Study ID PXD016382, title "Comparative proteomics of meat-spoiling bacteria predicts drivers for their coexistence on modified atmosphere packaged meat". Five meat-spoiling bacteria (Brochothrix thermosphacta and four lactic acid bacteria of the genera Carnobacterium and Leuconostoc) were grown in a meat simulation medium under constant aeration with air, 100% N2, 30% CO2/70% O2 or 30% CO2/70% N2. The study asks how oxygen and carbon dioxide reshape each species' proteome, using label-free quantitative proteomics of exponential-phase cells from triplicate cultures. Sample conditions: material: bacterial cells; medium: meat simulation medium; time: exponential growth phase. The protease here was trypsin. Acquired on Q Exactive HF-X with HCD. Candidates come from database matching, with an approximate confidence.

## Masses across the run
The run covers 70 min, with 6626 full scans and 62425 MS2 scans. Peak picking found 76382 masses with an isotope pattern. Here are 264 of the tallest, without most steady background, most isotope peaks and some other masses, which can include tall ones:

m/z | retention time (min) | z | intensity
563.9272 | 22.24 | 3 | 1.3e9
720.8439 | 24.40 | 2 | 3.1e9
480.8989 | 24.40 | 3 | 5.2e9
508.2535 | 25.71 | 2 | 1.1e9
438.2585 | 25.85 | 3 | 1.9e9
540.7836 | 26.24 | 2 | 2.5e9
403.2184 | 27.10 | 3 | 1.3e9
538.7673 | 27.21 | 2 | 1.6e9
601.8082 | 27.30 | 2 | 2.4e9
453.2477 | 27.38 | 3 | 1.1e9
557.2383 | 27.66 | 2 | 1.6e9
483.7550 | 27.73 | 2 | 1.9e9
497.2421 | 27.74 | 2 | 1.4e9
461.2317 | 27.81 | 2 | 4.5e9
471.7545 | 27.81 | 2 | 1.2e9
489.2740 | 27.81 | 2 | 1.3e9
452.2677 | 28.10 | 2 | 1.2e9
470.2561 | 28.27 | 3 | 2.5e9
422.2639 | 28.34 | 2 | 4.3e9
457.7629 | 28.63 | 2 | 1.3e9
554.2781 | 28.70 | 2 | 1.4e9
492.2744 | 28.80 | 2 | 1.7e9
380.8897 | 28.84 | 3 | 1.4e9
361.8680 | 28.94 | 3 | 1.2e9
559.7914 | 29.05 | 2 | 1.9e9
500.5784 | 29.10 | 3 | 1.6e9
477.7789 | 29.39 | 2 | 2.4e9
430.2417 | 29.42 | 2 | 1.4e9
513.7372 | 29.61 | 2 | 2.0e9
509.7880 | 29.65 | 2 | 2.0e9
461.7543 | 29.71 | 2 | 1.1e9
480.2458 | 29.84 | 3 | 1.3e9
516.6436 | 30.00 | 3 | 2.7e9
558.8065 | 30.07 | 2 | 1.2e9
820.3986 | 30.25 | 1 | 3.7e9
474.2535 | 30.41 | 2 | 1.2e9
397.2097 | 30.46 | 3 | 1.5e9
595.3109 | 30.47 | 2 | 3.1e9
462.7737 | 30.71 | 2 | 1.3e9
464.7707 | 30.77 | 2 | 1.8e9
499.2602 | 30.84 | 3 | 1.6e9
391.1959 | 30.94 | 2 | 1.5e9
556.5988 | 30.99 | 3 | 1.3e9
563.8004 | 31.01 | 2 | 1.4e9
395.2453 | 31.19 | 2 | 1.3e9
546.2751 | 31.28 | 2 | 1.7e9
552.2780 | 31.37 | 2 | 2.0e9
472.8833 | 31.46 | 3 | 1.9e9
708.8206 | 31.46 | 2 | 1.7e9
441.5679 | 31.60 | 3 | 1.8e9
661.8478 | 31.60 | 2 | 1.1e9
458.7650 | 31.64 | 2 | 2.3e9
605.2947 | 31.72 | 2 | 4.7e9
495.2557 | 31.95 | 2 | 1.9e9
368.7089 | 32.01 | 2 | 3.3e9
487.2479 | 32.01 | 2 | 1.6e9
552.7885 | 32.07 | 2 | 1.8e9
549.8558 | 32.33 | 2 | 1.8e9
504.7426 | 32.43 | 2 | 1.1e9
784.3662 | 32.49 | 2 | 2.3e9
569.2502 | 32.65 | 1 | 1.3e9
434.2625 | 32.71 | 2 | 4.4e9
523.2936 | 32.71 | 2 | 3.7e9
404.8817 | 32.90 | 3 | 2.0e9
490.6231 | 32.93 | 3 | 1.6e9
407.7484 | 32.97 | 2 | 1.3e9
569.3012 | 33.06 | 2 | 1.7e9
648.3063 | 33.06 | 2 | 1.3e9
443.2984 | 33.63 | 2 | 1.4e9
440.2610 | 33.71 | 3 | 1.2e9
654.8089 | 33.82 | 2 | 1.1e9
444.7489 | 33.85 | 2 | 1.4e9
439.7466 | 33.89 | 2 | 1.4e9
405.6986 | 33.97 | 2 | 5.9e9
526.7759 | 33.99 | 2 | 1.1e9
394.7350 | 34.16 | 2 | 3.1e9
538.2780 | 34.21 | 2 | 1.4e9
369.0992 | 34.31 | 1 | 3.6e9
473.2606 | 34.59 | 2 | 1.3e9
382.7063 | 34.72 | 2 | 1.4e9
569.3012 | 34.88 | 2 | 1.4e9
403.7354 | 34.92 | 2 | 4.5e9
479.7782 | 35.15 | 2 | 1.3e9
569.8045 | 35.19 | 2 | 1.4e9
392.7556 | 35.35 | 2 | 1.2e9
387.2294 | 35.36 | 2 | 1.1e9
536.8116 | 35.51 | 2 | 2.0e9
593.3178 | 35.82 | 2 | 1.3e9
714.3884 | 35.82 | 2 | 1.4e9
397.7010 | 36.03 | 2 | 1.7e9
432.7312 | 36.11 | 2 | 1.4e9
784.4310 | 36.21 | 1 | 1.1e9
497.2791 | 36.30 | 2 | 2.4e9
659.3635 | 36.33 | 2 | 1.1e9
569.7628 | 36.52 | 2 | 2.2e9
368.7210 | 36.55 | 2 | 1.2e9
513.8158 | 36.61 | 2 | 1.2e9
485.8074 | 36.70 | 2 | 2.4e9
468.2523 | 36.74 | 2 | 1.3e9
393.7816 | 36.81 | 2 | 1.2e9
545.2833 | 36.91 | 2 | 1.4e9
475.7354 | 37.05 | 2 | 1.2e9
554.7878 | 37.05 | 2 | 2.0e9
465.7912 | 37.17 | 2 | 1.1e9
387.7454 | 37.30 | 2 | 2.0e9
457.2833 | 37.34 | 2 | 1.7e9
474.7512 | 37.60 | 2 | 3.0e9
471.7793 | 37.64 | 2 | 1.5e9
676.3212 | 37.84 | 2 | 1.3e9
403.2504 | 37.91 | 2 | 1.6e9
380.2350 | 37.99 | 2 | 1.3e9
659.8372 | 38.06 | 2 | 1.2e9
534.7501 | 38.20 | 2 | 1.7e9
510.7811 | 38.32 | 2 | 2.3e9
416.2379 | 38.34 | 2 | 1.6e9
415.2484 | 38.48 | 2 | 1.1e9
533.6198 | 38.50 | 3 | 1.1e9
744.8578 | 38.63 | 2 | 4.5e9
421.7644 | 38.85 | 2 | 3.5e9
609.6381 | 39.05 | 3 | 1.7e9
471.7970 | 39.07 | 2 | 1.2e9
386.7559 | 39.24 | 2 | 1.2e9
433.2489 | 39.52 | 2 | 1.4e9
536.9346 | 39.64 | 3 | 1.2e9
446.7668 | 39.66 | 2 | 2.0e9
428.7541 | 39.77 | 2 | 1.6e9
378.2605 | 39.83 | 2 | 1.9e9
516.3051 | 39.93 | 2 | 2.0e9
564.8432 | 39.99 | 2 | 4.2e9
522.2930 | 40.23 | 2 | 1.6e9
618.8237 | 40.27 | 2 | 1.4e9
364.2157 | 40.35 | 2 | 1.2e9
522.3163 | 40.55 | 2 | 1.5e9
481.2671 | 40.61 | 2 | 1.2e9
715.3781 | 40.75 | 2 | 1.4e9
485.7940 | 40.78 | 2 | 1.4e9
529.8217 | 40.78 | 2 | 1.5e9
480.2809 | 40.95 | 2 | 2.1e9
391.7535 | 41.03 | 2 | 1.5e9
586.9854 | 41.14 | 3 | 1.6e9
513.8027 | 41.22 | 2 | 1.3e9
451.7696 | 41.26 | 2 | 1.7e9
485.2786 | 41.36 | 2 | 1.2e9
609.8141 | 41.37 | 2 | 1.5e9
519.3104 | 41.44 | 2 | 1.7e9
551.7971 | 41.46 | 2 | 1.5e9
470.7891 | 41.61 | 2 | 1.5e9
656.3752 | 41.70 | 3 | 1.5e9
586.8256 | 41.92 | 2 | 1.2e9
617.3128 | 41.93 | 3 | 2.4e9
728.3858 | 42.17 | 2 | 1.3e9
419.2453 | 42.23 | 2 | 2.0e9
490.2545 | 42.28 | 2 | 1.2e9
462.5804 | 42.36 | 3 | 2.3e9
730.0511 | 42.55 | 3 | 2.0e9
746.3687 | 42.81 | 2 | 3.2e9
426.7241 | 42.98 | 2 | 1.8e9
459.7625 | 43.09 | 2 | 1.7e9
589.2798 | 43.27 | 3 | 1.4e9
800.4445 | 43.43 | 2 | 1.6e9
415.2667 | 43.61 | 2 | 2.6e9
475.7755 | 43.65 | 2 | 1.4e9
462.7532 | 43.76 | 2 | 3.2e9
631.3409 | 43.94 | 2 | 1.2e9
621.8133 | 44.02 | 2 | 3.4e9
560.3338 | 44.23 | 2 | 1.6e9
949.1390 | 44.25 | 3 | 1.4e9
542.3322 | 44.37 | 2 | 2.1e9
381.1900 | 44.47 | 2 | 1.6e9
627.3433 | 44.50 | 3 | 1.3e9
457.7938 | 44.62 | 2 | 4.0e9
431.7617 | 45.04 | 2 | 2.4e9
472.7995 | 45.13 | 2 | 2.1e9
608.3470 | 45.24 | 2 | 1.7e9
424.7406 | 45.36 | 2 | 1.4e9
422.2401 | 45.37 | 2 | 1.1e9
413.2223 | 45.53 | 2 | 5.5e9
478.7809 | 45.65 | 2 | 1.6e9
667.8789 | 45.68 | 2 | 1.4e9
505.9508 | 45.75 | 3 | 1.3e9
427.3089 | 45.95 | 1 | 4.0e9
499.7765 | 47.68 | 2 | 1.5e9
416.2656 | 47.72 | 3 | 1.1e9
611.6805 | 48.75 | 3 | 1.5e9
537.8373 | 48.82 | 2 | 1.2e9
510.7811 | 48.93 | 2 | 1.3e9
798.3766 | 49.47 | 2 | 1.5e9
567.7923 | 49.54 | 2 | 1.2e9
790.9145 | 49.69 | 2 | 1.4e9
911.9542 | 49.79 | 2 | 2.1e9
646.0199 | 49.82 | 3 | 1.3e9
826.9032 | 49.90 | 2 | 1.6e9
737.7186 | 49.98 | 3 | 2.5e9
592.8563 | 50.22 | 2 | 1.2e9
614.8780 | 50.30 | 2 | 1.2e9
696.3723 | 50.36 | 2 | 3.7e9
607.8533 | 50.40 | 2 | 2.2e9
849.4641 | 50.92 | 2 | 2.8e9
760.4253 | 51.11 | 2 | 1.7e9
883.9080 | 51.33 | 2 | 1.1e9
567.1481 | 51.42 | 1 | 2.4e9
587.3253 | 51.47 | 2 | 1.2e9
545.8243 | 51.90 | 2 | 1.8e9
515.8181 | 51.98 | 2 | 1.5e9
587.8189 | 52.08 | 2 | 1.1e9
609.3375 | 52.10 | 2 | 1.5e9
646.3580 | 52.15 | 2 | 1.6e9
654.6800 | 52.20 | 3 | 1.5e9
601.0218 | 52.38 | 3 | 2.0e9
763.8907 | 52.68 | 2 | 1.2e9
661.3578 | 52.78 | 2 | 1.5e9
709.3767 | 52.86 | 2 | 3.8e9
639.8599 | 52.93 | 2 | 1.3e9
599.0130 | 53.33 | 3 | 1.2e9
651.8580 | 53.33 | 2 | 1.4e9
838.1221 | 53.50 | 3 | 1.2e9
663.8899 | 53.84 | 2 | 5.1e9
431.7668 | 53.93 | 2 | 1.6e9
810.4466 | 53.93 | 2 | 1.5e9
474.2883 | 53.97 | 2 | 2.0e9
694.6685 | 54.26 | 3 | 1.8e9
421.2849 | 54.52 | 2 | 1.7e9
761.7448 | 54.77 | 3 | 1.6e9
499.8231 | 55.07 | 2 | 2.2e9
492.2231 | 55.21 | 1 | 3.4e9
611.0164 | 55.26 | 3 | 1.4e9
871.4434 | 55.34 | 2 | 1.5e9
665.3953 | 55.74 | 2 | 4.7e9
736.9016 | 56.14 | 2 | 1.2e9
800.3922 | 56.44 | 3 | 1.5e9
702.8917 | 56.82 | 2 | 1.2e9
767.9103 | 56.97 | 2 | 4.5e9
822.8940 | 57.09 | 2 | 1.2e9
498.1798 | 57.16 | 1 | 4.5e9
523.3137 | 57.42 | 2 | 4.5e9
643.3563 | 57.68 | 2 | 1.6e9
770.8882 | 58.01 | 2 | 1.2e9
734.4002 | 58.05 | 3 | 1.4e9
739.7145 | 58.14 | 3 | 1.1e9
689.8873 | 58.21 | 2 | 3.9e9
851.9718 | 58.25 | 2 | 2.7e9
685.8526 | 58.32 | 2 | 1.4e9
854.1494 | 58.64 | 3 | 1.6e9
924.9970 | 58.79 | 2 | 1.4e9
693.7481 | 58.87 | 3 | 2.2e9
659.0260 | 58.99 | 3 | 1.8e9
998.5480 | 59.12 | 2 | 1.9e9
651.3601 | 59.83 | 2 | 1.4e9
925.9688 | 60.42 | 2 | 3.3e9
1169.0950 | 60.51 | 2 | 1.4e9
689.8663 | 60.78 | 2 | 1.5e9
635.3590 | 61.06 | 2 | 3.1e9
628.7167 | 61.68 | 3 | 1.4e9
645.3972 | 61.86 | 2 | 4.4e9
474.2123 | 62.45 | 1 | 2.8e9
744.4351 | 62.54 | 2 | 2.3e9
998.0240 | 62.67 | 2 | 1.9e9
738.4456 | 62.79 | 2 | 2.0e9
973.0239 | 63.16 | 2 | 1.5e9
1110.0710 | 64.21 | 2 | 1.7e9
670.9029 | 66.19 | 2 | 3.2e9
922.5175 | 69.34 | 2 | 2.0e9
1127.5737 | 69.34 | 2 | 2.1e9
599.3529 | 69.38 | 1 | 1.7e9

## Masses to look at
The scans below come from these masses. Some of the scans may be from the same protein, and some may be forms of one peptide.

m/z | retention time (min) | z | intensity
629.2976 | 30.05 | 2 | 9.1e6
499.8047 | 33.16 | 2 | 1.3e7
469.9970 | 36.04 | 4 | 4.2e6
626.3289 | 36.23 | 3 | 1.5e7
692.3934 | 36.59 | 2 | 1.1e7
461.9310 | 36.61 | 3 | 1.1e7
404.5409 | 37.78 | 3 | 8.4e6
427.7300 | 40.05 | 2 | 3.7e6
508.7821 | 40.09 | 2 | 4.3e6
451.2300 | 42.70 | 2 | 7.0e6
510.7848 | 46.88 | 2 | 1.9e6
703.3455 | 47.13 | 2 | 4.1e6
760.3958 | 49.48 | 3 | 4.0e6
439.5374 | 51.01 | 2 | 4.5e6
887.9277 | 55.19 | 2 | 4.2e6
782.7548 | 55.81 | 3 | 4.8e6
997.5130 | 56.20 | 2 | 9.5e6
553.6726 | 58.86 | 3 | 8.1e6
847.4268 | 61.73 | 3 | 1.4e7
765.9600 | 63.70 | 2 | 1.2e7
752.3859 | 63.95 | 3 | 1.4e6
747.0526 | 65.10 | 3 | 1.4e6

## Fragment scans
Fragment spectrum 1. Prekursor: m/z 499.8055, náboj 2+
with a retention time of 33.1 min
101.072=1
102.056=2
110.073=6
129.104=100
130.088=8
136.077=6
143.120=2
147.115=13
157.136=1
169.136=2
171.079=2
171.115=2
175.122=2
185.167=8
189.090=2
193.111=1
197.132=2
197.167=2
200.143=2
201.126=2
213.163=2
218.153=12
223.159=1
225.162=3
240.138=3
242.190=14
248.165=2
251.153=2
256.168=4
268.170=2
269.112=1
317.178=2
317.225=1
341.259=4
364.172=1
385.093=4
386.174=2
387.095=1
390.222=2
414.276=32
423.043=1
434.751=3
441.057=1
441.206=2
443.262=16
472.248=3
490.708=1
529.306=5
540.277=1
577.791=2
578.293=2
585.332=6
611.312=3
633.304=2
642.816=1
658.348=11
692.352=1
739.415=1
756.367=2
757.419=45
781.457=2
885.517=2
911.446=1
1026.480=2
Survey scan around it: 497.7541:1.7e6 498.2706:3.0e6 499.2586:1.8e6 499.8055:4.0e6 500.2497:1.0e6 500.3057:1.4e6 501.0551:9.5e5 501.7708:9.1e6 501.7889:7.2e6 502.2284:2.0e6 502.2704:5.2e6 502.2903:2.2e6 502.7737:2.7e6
Explained peaks:
mz,ion
147.115,y1 +K
218.153,y2 +A
317.225,y3 +V
414.276,y4 +P
529.306,y5 +D
658.348,y6 +E
757.419,y7 +V
885.517,y8 +K
443.262,y8^2
242.190,b2 +LK
341.259,b3 +V
585.332,b5 +ED
781.457,b7 +PV
129.104,y1-18
130.088,y1-17
200.143,y2-18
201.126,y2-17
739.415,y7-18
434.751,y8-17^2
225.162,b2-17
143.120,VA-28 internal
169.136,PV-28 internal
171.115,VA internal
197.132,PV internal
268.170,PVA internal
441.206,VEDP internal
472.248,KVED internal
102.056,immonium E
ID: LKVEDPVAK
Probability correct: 0.99
Other contenders: none found

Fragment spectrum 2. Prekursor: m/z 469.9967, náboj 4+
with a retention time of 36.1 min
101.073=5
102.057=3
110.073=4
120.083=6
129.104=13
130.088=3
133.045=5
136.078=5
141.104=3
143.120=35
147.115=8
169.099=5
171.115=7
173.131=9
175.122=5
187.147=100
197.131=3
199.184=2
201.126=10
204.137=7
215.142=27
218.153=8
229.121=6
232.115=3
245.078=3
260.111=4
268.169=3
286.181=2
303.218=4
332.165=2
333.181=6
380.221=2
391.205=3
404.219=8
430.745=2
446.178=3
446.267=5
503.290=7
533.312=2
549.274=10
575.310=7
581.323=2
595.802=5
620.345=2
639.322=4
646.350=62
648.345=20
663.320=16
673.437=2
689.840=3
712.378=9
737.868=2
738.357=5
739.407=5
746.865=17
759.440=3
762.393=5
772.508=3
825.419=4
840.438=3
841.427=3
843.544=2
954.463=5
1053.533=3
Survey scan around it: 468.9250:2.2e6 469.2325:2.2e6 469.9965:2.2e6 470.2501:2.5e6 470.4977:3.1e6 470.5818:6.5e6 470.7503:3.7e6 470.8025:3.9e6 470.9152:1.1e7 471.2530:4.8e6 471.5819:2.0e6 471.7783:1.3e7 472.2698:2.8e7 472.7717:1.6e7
Explained peaks:
mz,ion
175.122,y1 +R
303.218,y2 +K
533.312,y4 +TE
825.419,y6 +YE
954.463,y7 +E
1053.533,y8 +V
595.802,y9^2 +H
639.322,y10^2 +S
689.840,y11^2 +T
746.865,y12^2 +N
171.115,b2 +GI
737.868,y12-18^2
738.357,y12-17^2
143.120,a2
102.057,immonium E
110.073,immonium H
136.078,immonium Y
ID: GITINTSHVEYETEKR
Probability correct: 0.99
Other contenders: none found

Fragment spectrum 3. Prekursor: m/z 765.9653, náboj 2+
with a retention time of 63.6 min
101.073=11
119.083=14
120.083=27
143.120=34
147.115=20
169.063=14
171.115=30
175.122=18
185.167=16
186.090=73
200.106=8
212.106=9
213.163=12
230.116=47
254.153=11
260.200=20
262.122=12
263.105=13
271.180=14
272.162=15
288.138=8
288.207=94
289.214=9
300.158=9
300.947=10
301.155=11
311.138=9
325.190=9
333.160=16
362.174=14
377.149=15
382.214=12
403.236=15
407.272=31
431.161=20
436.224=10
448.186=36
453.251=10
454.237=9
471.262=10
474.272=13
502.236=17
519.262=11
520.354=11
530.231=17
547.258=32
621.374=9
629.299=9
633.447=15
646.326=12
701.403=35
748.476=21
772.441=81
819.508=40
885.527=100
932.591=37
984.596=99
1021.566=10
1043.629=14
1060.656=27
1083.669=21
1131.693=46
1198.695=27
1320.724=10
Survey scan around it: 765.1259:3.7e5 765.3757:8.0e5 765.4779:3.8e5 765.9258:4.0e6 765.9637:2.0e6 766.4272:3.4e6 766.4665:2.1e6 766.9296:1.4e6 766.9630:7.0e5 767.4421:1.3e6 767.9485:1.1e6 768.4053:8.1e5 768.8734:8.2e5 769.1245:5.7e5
Explained peaks:
mz,ion
147.115,y1 +K
260.200,y2 +L
407.272,y3 +F
520.354,y4 +L
633.447,y5 +L
748.476,y6 +D
819.508,y7 +A
932.591,y8 +L
1060.656,y9 +Q
1131.693,y10 +A
171.115,b2 +GL
272.162,b3 +T
471.262,b5 +QA
1043.629,y9-17
621.374,y11-18^2
254.153,b3-18
382.214,b4-18
453.251,b5-18
454.237,b5-17
143.120,a2
300.158,LAD internal
301.155,TQA internal
101.073,immonium Q
120.083,immonium F
ID: GLTQAQLADLLFLK
Probability correct: 0.90
Other contenders: none found

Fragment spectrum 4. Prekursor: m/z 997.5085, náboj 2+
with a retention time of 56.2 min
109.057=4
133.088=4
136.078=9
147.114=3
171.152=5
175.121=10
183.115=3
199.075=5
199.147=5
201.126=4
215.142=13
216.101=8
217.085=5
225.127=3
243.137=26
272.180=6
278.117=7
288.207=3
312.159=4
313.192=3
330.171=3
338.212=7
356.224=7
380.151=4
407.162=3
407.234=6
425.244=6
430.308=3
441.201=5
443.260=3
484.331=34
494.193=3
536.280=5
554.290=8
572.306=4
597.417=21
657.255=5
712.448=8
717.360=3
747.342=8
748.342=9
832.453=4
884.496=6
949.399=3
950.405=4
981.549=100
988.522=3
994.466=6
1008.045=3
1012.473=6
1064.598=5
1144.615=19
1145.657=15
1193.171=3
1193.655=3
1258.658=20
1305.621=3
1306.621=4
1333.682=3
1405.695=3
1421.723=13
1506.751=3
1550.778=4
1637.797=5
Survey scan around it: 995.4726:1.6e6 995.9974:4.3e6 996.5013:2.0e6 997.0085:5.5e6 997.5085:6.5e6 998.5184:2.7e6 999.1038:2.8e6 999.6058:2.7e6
Explained peaks:
mz,ion
175.121,y1 +R
288.207,y2 +I
484.331,y4 +PV
597.417,y5 +I
712.448,y6 +D
884.496,y8 +GD
981.549,y9 +P
1144.615,y10 +Y
1258.658,y11 +N
1421.723,y12 +Y
1550.778,y13 +E
1637.797,y14 +S
243.137,b2 +EL
356.224,b3 +L
443.260,b4 +S
572.306,b5 +E
1012.473,b8 +YNY
225.127,b2-18
338.212,b3-18
425.244,b4-18
554.290,b5-18
717.360,b6-18
994.466,b8-18
215.142,a2
183.115,LS-18 internal
199.075,SE-18 internal
201.126,LS internal
217.085,SE internal
278.117,YN internal
312.159,LSE-18 internal
330.171,LSE internal
380.151,SEY internal
407.162,EYN internal
441.201,DDIP internal
494.193,SEYN internal
136.078,immonium Y
ID: ELLSEYNYPGDDIPVIR with an M+1 precursor
Probability correct: 0.99
Other contenders: none found

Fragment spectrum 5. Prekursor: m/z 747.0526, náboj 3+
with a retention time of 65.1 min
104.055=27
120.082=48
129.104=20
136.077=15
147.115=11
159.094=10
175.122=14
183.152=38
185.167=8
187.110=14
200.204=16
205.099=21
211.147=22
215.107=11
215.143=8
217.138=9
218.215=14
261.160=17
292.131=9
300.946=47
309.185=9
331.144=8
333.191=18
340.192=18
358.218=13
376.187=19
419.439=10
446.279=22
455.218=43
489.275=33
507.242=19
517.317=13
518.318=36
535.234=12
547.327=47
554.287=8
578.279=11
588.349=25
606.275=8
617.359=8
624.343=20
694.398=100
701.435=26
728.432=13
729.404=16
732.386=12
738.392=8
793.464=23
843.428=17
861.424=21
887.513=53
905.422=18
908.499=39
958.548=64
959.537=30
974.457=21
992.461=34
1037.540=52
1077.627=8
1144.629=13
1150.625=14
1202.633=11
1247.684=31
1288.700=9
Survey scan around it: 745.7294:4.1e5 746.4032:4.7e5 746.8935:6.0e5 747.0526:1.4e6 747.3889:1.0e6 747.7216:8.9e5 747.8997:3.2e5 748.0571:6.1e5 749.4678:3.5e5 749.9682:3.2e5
Explained peaks:
mz,ion
175.122,y1 +R
333.191,y3 +TG
446.279,y4 +I
547.327,y5 +T
694.398,y6 +F
793.464,y7 +V
908.499,y8 +D
1037.540,y9 +E
1150.625,y10 +I
1247.684,y11 +P
624.343,y11^2
861.424,b7
992.461,b8 +M
292.131,b5-18^2
843.428,b7-18
974.457,b8-18
340.192,PIE internal
358.218,PFL internal
455.218,PIED internal
554.287,PIEDV internal
104.055,immonium M
120.082,immonium F
ID: EMDKPFLMPIEDVFTITGR
Probability correct: 0.99
Other contenders: none found
Another precursor seems to contribute: FGSGWAWLVLDGGK [z=2] - y1 147.115, b2 205.099, y3 261.160, y4 376.187, y5 489.275, b5 535.234, b6 606.275, y8 887.513, y9 958.548, y10 1144.629

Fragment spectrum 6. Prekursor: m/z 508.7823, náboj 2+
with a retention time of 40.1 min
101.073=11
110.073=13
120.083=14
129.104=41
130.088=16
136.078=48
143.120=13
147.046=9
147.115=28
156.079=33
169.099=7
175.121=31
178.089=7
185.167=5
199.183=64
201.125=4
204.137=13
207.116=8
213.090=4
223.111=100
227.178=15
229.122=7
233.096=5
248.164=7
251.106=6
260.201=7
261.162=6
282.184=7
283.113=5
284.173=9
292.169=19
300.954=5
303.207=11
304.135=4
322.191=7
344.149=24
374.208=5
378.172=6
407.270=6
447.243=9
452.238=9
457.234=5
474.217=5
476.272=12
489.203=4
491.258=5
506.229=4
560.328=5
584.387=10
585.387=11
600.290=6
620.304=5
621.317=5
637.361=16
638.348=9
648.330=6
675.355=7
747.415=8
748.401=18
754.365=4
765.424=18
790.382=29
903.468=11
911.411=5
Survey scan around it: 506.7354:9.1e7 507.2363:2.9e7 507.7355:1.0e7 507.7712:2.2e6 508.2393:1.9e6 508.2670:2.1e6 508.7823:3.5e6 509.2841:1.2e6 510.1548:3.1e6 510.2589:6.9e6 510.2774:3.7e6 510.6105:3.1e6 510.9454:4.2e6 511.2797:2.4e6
Explained peaks:
mz,ion
156.079,y1 +H
284.173,y2 +K
447.243,y3 +Y
560.328,y4 +I
675.355,y5 +D
790.382,y6 +D
903.468,y7 +L
452.238,y7^2
227.178,b2 +LL
457.234,b4 +DD
199.183,a2
344.149,LDD internal
110.073,immonium H
136.078,immonium Y
ID: LLDDIYKH
Probability correct: 0.99
Other contenders: none found

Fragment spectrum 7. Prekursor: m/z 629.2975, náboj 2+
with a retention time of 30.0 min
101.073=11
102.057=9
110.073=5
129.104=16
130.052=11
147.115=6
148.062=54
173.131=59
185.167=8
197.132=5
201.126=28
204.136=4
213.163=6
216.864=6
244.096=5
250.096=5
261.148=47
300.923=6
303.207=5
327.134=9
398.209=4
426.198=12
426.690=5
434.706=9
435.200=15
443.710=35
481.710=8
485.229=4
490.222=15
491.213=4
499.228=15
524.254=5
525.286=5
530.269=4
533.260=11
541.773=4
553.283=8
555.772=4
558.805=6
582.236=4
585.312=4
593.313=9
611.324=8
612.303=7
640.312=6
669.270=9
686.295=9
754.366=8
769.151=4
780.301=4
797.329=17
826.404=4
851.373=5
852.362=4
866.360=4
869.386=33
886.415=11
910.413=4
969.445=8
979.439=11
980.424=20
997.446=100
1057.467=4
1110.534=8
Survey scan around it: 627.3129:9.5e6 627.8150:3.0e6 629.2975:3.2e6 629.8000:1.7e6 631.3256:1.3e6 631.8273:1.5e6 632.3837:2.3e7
Explained peaks:
mz,ion
148.062,y1 +E
261.148,y2 +I
1057.467,y9
201.126,b2 +SL
553.283,b5 +TNH
640.312,b6 +S
869.386,b8 +ND
435.200,b8^2
997.446,b9 +Q
499.228,b9^2
1110.534,b10 +I
555.772,b10^2
130.052,y1-18
398.209,b4-18
851.373,b8-18
852.362,b8-17
979.439,b9-18
980.424,b9-17
490.222,b9-18^2
173.131,a2
525.286,a5
969.445,a9
244.096,DQ internal
101.073,immonium Q
102.057,immonium E
110.073,immonium H
ID: SLTNHSNDQIE
Probability correct: 0.99
Other contenders: none found

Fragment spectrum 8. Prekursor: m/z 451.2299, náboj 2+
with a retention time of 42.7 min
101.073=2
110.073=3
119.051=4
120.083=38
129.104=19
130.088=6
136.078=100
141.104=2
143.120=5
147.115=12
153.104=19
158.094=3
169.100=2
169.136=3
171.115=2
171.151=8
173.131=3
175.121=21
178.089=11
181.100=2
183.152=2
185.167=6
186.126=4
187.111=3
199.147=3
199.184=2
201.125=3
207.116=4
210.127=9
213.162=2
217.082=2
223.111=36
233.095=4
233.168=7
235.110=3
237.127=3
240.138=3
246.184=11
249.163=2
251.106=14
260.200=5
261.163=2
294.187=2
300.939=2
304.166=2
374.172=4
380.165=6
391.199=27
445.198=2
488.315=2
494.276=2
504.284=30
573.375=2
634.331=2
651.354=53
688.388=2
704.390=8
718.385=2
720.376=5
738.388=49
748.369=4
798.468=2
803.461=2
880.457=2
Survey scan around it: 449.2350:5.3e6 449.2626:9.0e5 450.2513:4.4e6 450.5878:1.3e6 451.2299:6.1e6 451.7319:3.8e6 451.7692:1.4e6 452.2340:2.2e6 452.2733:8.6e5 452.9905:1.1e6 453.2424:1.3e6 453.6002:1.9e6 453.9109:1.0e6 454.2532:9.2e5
Explained peaks:
mz,ion
175.121,y1 +R
304.166,y2 +E
391.199,y3 +S
504.284,y4 +L
651.354,y5 +F
738.388,y6 +S
251.106,b2 +YS
158.094,y1-17
374.172,y3-17
634.331,y5-17
720.376,y6-18
233.095,b2-18
380.165,b3-18
223.111,a2
173.131,LS-28 internal
201.125,LS internal
207.116,SF-28 internal
233.168,FL-28 internal
235.110,SF internal
261.163,FL internal
120.083,immonium F
136.078,immonium Y
ID: YSFLSER
Probability correct: 0.85
Other contenders: YSFISER (0.10)
I/L variants: identical fragment masses.

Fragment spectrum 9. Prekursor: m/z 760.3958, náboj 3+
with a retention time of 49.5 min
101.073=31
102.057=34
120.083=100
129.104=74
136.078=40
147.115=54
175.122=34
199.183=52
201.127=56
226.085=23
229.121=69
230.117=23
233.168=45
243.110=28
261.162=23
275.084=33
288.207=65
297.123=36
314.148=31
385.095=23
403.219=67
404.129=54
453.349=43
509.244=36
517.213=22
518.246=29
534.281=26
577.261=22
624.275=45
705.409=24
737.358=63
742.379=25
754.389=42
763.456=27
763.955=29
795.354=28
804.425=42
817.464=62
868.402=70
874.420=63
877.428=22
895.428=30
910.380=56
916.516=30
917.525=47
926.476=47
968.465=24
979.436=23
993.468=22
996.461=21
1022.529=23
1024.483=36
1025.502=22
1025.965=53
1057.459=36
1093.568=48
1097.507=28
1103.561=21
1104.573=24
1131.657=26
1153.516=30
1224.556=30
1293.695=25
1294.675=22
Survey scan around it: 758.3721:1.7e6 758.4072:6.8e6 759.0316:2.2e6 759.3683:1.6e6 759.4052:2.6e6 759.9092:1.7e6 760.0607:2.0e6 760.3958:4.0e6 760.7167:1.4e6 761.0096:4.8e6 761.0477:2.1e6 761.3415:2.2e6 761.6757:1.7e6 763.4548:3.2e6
Explained peaks:
mz,ion
147.115,y1 +K
817.464,y7
926.476,y16^2
243.110,b2 +QN
314.148,b3 +A
877.428,b8
129.104,y1-18
874.420,y15-17^2
226.085,b2-17
297.123,b3-17
101.073,a1
754.389,prec-17^3
102.057,immonium E
136.078,immonium Y
ID: QNAISAYEKDVNQPSLEMIK with an M+1 precursor
Probability correct: 0.75
Other contenders: none found

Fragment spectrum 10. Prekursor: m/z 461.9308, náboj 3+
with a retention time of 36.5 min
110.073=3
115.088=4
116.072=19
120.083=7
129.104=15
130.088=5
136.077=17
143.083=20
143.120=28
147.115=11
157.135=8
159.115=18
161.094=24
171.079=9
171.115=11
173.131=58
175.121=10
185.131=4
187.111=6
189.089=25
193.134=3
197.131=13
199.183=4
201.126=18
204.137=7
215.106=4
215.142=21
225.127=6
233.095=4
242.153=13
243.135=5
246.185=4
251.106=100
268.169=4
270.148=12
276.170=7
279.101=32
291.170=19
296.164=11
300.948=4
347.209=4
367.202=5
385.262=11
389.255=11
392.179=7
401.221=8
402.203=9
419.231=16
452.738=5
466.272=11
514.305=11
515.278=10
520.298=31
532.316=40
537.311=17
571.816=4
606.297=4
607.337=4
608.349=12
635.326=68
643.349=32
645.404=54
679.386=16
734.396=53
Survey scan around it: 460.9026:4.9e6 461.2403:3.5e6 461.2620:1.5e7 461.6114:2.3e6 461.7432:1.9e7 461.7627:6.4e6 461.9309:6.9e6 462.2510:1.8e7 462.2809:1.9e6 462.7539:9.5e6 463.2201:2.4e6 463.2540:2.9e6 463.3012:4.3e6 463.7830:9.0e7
Explained peaks:
mz,ion
147.115,y1 +K
515.278,y11^2
571.816,y12^2 +L
607.337,y13^2 +A
171.115,b2 +GI
242.153,b3 +A
129.104,y1-18
130.088,y1-17
143.120,a2
110.073,immonium H
ID: GIALGTSAHAIGTSK
Probability correct: 0.90
Other contenders: none found
Another precursor seems to contribute: ELAAAGYVK [z=2] - b2 243.135, y2 246.185, y4 466.272, y5 537.311, y6 608.349, y7 679.386

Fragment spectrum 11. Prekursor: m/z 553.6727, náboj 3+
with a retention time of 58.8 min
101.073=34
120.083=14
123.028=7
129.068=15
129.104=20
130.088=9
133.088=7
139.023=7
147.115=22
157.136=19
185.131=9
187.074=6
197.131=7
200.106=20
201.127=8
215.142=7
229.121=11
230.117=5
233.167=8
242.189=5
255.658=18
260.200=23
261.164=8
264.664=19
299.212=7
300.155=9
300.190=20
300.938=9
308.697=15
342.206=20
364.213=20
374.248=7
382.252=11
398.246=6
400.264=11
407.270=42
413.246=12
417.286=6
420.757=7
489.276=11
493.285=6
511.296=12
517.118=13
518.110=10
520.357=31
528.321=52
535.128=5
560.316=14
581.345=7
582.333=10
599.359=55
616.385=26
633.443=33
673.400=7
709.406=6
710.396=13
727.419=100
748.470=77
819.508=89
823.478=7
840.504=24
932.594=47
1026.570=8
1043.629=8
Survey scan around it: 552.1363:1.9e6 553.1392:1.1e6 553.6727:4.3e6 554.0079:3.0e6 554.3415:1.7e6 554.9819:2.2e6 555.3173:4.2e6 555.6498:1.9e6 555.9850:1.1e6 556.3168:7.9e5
Relative to scan 3, the neutral mass is about 128.08 Da heavier. Shared peaks include scan 3's y1, y2, y3, y4, y5, y6, y7 and y8.
Explained peaks:
mz,ion
147.115,y1 +K
260.200,y2 +L
407.270,y3 +F
520.357,y4 +L
633.443,y5 +L
748.470,y6 +D
819.508,y7 +A
932.594,y8 +L
299.212,b3 +KGL
400.264,b4 +T
528.321,b5 +Q
264.664,b5^2
599.359,b6 +A
727.419,b7 +Q
364.213,b7^2
840.504,b8 +L
420.757,b8^2
1026.570,b10 +AD
129.104,y1-18
130.088,y1-17
242.189,y2-18
1043.629,y9-17
382.252,b4-18
511.296,b5-17
255.658,b5-18^2
581.345,b6-18
582.333,b6-17
709.406,b7-18
710.396,b7-17
823.478,b8-17
157.136,LA-28 internal
185.131,LA internal
187.074,AD internal
197.131,LT-18 internal
200.106,QA internal
201.127,DL-28 internal
215.142,LT internal
229.121,DL internal
230.117,TQ internal
233.167,LF-28 internal
261.164,LF internal
342.206,DLL internal
374.248,LLF internal
413.246,LADL internal
489.276,DLLF internal
101.073,immonium Q
120.083,immonium F
ID: KGLTQAQLADLLFLK
Probability correct: 0.99
Other contenders: none found

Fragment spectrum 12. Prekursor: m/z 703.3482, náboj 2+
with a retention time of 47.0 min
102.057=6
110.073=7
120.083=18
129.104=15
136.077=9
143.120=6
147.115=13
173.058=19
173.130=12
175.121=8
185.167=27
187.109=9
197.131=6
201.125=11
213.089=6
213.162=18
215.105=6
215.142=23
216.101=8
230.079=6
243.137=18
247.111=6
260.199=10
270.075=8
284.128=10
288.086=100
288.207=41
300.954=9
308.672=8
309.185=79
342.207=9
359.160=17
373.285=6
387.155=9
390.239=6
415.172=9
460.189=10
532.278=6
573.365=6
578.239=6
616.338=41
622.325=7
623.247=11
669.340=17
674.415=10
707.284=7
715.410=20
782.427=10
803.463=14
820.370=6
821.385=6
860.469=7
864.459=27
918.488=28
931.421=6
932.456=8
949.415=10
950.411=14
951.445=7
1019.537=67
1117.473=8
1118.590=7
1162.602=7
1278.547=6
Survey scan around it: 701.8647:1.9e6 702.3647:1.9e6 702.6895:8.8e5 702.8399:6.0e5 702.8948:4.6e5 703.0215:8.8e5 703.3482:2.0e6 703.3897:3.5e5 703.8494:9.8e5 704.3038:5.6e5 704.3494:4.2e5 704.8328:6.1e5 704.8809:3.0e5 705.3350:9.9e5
Explained peaks:
mz,ion
147.115,y1 +K
260.199,y2 +L
373.285,y3 +I
573.365,y5 +AE
674.415,y6 +T
803.463,y7 +E
918.488,y8 +D
1019.537,y9 +T
173.058,b2 +DG
288.086,b3 +D
387.155,b4 +V
129.104,y1-18
270.075,b3-18
359.160,a4
102.057,immonium E
ID: DGDVTDETAEILK
Probability correct: 0.99
Other contenders: none found

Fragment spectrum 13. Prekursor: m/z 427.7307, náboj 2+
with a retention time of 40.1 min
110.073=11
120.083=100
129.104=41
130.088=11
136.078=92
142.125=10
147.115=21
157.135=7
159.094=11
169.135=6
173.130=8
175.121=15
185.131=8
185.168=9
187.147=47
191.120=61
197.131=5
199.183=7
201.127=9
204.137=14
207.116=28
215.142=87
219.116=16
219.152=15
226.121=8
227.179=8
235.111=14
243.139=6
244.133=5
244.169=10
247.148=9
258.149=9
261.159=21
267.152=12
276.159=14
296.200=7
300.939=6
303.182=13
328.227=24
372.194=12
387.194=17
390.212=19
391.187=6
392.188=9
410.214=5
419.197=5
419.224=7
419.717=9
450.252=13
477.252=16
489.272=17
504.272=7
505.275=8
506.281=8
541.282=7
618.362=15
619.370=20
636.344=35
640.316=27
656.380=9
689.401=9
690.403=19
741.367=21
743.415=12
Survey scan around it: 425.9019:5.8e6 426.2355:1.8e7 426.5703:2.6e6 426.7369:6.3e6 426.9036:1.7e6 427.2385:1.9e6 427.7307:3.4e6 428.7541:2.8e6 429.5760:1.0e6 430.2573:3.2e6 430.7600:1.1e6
Explained peaks:
mz,ion
147.115,y1 +K
204.137,y2 +G
477.252,y4 +SW
640.316,y5 +Y
741.367,y6 +T
215.142,b2 +LT
129.104,y1-18
130.088,y1-17
197.131,b2-18
187.147,a2
136.078,immonium Y
159.094,immonium W
ID: LTYSWGK
Probability correct: 0.99
Other contenders: none found

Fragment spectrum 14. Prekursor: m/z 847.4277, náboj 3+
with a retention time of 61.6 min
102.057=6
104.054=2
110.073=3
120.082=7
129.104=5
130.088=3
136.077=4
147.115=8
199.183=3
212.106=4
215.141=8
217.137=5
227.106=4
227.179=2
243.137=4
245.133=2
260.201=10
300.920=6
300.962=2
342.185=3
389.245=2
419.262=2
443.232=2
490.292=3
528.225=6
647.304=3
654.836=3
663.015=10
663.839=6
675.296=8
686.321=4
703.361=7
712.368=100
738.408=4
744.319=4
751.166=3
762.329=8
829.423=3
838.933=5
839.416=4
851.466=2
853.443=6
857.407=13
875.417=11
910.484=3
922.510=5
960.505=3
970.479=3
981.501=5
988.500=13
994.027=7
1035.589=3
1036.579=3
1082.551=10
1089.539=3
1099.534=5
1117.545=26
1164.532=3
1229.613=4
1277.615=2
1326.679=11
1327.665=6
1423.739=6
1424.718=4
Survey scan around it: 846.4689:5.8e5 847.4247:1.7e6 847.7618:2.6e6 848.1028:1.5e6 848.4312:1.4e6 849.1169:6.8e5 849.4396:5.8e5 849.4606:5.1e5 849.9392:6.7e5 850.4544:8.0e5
Explained peaks:
mz,ion
147.115,y1 +K
260.201,y2 +L
389.245,y3 +E
490.292,y4 +T
738.408,y6 +TF
853.443,y7 +D
981.501,y8 +Q
1082.551,y9 +T
1229.613,y10 +F
1326.679,y11 +P
663.839,y11^2
1423.739,y12 +P
712.368,y12^2
528.225,b4
675.296,b5 +F
762.329,b6 +S
875.417,b7 +I
988.500,b8 +L
1117.545,b9 +E
129.104,y1-18
130.088,y1-17
654.836,y11-18^2
703.361,y12-18^2
744.319,b6-18
857.407,b7-18
970.479,b8-18
1099.534,b9-18
102.057,a1
647.304,a5
960.505,a8
199.183,IL-28 internal
215.141,LE-28 internal
217.137,PF-28 internal
227.106,EP internal
227.179,IL internal
243.137,LE internal
245.133,PF internal
342.185,PPF internal
443.232,PPFT internal
686.321,PPFTQD internal
110.073,immonium H
120.082,immonium F
ID: ENFHFSILEPPFTQDTFTELK
Probability correct: 0.99
Other contenders: none found

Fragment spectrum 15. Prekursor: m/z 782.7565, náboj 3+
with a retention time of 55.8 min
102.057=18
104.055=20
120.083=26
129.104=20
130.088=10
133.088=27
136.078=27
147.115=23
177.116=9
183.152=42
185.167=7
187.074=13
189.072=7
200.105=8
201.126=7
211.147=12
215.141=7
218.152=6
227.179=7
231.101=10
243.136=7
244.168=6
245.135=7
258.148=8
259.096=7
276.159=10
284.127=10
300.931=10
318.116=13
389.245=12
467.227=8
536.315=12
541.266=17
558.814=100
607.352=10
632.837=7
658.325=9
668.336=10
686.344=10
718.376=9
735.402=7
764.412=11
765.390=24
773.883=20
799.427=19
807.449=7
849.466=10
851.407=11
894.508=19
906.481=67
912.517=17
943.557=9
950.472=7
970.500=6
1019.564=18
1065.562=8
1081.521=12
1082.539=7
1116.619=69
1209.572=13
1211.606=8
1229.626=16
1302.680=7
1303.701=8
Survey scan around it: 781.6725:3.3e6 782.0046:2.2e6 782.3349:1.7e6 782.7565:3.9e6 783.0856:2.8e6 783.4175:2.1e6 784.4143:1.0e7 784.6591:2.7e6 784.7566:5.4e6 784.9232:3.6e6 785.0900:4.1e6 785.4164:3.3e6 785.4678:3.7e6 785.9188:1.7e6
Explained peaks:
mz,ion
147.115,y1 +K
276.159,y2 +E
389.245,y3 +L
536.315,y4 +F
607.352,y5 +A
849.466,y7 +NQ
906.481,y8 +G
1019.564,y9 +I
1116.619,y10 +P
558.814,y10^2
1302.680,y12 +GE
259.096,b2 +EE
686.344,b6
799.427,b7 +I
912.517,b8 +I
1229.626,b11 +MGE
129.104,y1-18
130.088,y1-17
258.148,y2-18
765.390,y14-17^2
668.336,b6-18
894.508,b8-18
1211.606,b11-18
970.500,b18-17^2
102.057,a1
231.101,a2
183.152,PI-28 internal
187.074,AD internal
189.072,MG internal
200.105,QA internal
211.147,PI internal
215.141,LE-28 internal
227.179,LI internal
243.136,LE internal
245.135,IM internal
284.127,GEP internal
318.116,MGE internal
104.055,immonium M
120.083,immonium F
ID: EEADKLIIMGEPIGNQAFLEK with an M+1 precursor
Probability correct: 0.99
Other contenders: none found

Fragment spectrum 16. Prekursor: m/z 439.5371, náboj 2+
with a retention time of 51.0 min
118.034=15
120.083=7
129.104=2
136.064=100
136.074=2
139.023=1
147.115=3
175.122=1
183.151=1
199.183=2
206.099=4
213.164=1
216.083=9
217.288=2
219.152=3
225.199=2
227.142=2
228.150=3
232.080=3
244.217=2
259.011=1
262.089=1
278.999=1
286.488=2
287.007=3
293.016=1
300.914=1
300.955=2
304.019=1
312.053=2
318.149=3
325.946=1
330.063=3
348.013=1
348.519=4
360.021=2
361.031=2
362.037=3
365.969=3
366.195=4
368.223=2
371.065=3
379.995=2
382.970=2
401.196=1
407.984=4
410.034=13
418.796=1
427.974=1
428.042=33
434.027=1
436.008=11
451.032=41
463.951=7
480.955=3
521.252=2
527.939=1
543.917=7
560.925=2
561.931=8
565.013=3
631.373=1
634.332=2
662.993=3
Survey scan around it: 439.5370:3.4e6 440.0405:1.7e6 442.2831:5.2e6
Explained peaks: no ion series assigned
ID: unassigned

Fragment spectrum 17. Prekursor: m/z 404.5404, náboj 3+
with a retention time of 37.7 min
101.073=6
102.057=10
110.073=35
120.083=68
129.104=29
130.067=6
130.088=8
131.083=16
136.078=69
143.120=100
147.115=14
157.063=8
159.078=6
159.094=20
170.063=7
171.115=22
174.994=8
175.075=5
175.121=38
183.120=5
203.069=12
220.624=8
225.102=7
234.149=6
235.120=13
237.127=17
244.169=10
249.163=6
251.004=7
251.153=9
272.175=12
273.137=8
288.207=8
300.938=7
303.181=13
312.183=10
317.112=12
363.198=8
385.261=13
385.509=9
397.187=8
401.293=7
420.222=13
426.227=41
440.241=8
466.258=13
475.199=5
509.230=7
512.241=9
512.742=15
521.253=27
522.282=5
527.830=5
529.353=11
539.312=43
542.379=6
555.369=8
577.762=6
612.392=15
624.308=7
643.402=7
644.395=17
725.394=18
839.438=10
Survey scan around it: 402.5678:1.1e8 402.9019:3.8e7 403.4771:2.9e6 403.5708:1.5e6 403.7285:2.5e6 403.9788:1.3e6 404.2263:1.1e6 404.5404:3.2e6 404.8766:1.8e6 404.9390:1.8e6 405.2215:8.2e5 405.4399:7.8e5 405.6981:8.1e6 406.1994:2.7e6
Explained peaks:
mz,ion
175.121,y1 +R
312.183,y2 +H
426.227,y3 +N
539.312,y4 +L
725.394,y5 +W
363.198,y5^2
839.438,y6 +N
420.222,y6^2
521.253,y8^2 +SD
171.115,b2 +AV
522.282,y4-17
512.742,y8-17^2
143.120,a2
175.075,SD-28 internal
203.069,SD internal
317.112,SDN internal
110.073,immonium H
159.094,immonium W
ID: AVSDNWLNHR
Probability correct: 0.99
Other contenders: none found

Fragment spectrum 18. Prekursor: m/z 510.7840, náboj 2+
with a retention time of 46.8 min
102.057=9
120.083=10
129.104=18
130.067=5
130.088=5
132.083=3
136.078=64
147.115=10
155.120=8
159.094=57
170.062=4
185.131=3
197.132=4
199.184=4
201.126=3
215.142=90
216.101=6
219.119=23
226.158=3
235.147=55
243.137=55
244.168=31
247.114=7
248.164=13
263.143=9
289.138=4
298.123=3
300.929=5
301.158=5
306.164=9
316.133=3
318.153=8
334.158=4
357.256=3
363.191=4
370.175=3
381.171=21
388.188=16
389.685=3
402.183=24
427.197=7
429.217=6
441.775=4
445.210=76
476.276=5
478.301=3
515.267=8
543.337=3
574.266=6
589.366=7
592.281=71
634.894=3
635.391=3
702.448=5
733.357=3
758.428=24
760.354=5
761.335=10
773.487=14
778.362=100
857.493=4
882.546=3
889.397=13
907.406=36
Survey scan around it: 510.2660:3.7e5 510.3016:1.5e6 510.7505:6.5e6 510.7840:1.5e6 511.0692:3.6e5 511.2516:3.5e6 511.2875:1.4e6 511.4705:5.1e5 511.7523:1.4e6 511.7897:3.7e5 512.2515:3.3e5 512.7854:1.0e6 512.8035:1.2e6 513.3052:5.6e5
Explained peaks:
mz,ion
147.115,y1 +K
244.168,y2 +P
357.256,y3 +I
543.337,y4 +W
758.428,y6 +TN
857.493,y7 +V
263.143,b2 +YV
129.104,y1-18
130.088,y1-17
226.158,y2-18
235.147,a2
402.183,TNW internal
515.267,TNWI internal
136.078,immonium Y
159.094,immonium W
ID: YVTNWIPK
Probability correct: 0.99
Other contenders: none found
Another precursor seems to contribute: M(+15.99)VAILLDTK [z=2] - b2 247.114, y2 248.164, b3 318.153, y3 363.191, y4 476.276, y5 589.366, y6 702.448, y7 773.487

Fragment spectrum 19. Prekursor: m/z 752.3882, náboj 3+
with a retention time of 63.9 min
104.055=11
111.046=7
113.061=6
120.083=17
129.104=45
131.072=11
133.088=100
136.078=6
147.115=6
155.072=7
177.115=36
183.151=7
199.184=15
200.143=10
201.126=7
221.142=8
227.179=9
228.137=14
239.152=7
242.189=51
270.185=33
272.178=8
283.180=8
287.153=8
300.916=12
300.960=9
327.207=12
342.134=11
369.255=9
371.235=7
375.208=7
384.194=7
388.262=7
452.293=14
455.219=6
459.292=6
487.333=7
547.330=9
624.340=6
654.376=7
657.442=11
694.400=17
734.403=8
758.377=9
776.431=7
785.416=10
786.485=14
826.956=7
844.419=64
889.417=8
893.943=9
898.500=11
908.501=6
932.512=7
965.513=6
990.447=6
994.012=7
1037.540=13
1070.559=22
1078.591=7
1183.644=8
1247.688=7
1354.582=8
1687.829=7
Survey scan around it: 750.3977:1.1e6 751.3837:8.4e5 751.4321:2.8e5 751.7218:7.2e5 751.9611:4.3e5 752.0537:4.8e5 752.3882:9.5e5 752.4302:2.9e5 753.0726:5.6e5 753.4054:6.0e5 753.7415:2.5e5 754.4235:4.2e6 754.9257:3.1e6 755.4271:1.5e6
Compared with scan 5, this peptide measures about 16.01 Da heavier. Recurring here: that scan's y5, y6, y8, y9, y11 and y11^2.
Explained peaks:
mz,ion
547.330,y5
694.400,y6 +F
908.501,y8 +DV
1037.540,y9 +E
1247.688,y11 +PI
624.340,y11^2
104.055,immonium M
120.083,immonium F
ID: EMDKPFLM(+15.99)PIEDVFTITGR
Probability correct: 0.50
Other contenders: EM(+15.99)DKPFLMPIEDVFTITGR (0.40)
These differ only in where the modification sits.

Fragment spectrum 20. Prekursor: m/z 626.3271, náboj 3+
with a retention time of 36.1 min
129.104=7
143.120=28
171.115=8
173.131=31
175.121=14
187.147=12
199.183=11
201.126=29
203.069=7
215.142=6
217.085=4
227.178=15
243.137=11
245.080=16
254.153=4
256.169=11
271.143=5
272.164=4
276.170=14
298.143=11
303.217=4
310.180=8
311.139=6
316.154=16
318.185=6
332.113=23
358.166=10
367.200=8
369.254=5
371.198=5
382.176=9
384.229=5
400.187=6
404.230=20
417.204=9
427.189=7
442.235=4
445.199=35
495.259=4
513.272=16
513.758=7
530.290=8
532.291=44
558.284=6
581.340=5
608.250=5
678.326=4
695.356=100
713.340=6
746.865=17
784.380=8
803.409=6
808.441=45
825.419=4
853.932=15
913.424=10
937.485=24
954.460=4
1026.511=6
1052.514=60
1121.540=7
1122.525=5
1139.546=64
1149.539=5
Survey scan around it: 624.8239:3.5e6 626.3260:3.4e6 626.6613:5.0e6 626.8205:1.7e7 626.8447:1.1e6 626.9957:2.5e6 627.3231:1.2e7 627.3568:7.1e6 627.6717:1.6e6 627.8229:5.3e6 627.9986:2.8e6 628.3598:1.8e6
The same neutral mass as scan 2, at another charge and at about the same time. Shared peaks include that scan's b2, y1, y2, y6, y7 and y12^2.
Explained peaks:
mz,ion
175.121,y1 +R
303.217,y2 +K
825.419,y6
954.460,y7 +E
746.865,y12^2
803.409,y13^2 +I
853.932,y14^2 +T
171.115,b2 +GI
272.164,b3 +T
254.153,b3-18
143.120,a2
ID: GITINTSHVEYETEKR
Probability correct: 0.90
Other contenders: none found
Another precursor seems to contribute: ISDELYQQTR [z=2] - b2 201.126, y2 276.170, b3 316.154, y3 404.230, b4 445.199, y4 532.291, b5 558.284, y5 695.356, y6 808.441, y7 937.485, y8 1052.514, y9 1139.546

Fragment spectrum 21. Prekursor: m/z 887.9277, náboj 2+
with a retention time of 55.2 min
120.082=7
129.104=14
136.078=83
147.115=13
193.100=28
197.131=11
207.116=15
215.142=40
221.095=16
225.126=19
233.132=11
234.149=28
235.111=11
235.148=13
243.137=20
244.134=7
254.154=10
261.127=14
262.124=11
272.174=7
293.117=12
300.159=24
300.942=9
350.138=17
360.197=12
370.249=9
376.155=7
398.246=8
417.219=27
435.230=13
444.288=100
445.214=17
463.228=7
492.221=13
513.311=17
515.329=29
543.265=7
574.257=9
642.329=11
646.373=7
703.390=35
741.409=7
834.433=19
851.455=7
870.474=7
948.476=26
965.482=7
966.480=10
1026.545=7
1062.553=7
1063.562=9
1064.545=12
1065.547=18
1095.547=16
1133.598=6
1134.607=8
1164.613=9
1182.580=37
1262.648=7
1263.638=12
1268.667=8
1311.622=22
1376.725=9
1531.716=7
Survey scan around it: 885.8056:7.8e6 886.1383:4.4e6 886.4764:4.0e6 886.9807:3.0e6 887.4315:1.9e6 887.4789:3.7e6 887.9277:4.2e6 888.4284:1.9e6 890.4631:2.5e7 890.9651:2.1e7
Explained peaks:
mz,ion
147.115,y1 +K
234.149,y2 +S
444.288,y4 +PL
515.329,y5 +A
646.373,y6 +M
703.390,y7 +G
834.433,y8 +M
948.476,y9 +N
1095.547,y10 +F
1182.580,y11 +S
1311.622,y12 +E
1531.716,y14 +GY
243.137,b2 +EL
300.159,b3 +G
463.228,b4 +Y
129.104,y1-18
225.126,b2-18
445.214,b4-18
574.257,b5-18
215.142,a2
435.230,a4
193.100,GY-28 internal
207.116,SF-28 internal
221.095,GY internal
235.111,SF internal
262.124,FN internal
293.117,YE internal
350.138,GYE internal
120.082,immonium F
136.078,immonium Y
ID: ELGYESFNMGMAPLSK with an M+1 precursor
Probability correct: 0.99
Other contenders: none found

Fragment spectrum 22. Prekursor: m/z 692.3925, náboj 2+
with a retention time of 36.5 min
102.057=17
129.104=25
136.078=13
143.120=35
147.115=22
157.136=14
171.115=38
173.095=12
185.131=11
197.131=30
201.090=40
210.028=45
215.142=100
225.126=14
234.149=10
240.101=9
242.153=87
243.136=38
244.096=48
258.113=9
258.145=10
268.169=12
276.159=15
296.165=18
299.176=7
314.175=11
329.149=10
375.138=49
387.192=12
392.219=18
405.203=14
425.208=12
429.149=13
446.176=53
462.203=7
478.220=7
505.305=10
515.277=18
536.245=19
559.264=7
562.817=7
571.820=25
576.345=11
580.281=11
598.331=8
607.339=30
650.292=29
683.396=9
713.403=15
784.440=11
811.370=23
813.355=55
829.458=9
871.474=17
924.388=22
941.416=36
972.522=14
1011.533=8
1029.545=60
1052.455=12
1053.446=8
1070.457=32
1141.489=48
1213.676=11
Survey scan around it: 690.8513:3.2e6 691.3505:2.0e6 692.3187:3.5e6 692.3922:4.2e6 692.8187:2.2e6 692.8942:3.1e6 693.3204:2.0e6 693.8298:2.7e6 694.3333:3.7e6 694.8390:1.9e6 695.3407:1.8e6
The same neutral mass as scan 10, in a different charge state and at about the same time. Recurring here: scan 10's b2, b3, y1, y11^2, y12^2 and y13^2.
Explained peaks:
mz,ion
147.115,y1 +K
234.149,y2 +S
392.219,y4 +GT
505.305,y5 +I
576.345,y6 +A
713.403,y7 +H
784.440,y8 +A
871.474,y9 +S
972.522,y10 +T
1029.545,y11 +G
515.277,y11^2
571.820,y12^2 +L
1213.676,y13 +A
607.339,y13^2
171.115,b2 +GI
242.153,b3 +A
129.104,y1-18
1011.533,y11-18
562.817,y12-18^2
598.331,y13-18^2
143.120,a2
ID: GIALGTSAHAIGTSK
Probability correct: 0.99
Other contenders: none found
Another precursor seems to contribute: ELAEQYNMEEK [z=2] - b2 243.136, y2 276.159, b3 314.175, y3 405.203, y4 536.245, y5 650.292, y6 813.355, y7 941.416, y8 1070.457

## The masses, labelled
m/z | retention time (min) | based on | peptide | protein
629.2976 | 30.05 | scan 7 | SLTNHSNDQIE | mprF
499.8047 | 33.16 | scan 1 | LKVEDPVAK | LrgB family protein (A0AAW9K6J0)
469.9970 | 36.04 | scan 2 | GITINTSHVEYETEKR | tuf
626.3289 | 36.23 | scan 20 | GITINTSHVEYETEKR | tuf
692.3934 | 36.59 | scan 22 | GIALGTSAHAIGTSK | LrgB family protein (A0AAW9K6J0)
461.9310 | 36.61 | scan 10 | GIALGTSAHAIGTSK | LrgB family protein (A0AAW9K6J0)
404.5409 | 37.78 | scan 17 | AVSDNWLNHR | mprF
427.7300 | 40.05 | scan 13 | LTYSWGK | mprF
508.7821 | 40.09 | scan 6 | LLDDIYKH | Helix-turn-helix domain-containing protein (A0AAW9JYX8)
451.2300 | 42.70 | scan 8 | YSFLSER | mprF
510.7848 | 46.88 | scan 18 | YVTNWIPK | mprF
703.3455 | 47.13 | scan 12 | DGDVTDETAEILK | Helix-turn-helix domain-containing protein (A0AAW9JYX8)
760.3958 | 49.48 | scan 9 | QNAISAYEKDVNQPSLEMIK with an M+1 precursor (uncertain) | Helix-turn-helix domain-containing protein (A0AAW9JYX8), if the peptide is right
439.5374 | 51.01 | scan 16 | not assigned | -
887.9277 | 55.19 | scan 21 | ELGYESFNMGMAPLSK with an M+1 precursor | mprF
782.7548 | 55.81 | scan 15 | EEADKLIIMGEPIGNQAFLEK with an M+1 precursor | mprF
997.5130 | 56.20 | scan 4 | ELLSEYNYPGDDIPVIR with an M+1 precursor | tuf
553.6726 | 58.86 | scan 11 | KGLTQAQLADLLFLK | Helix-turn-helix domain-containing protein (A0AAW9JYX8)
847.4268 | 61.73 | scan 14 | ENFHFSILEPPFTQDTFTELK | mprF
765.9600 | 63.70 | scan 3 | GLTQAQLADLLFLK | Helix-turn-helix domain-containing protein (A0AAW9JYX8)
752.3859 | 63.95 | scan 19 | EMDKPFLM(+15.99)PIEDVFTITGR (site uncertain) | tuf
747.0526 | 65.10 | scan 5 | EMDKPFLMPIEDVFTITGR | tuf

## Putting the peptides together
- Scans 1, 10 and 22: 2 peptides of LrgB family protein (RAK27_16425, A0AAW9K6J0). These scans cover residues 177-200 of its 239 residues.
- Scans 2, 4, 5, 19 and 20: 3 peptides of Elongation factor Tu (tuf, A0AAW9K4R7). These scans cover residues 60-75, 156-172 and 206-224 of its 395 residues.
- Scans 3, 6, 11 and 12: 4 peptides of Helix-turn-helix domain-containing protein (RAK27_09235, A0AAW9JYX8). These scans cover residues 14-28, 95-107 and 116-123 of its 123 residues. Scan 9 may belong here too.
- Scans 7, 8, 13, 14, 15, 17, 18 and 21: 8 peptides of Bifunctional lysylphosphatidylglycerol flippase/synthetase MprF (mprF, A0AAW9K4I0). These scans cover residues 440-446, 567-587, 657-687, 762-777, 783-789, 814-821 and 847-857 of its 857 residues.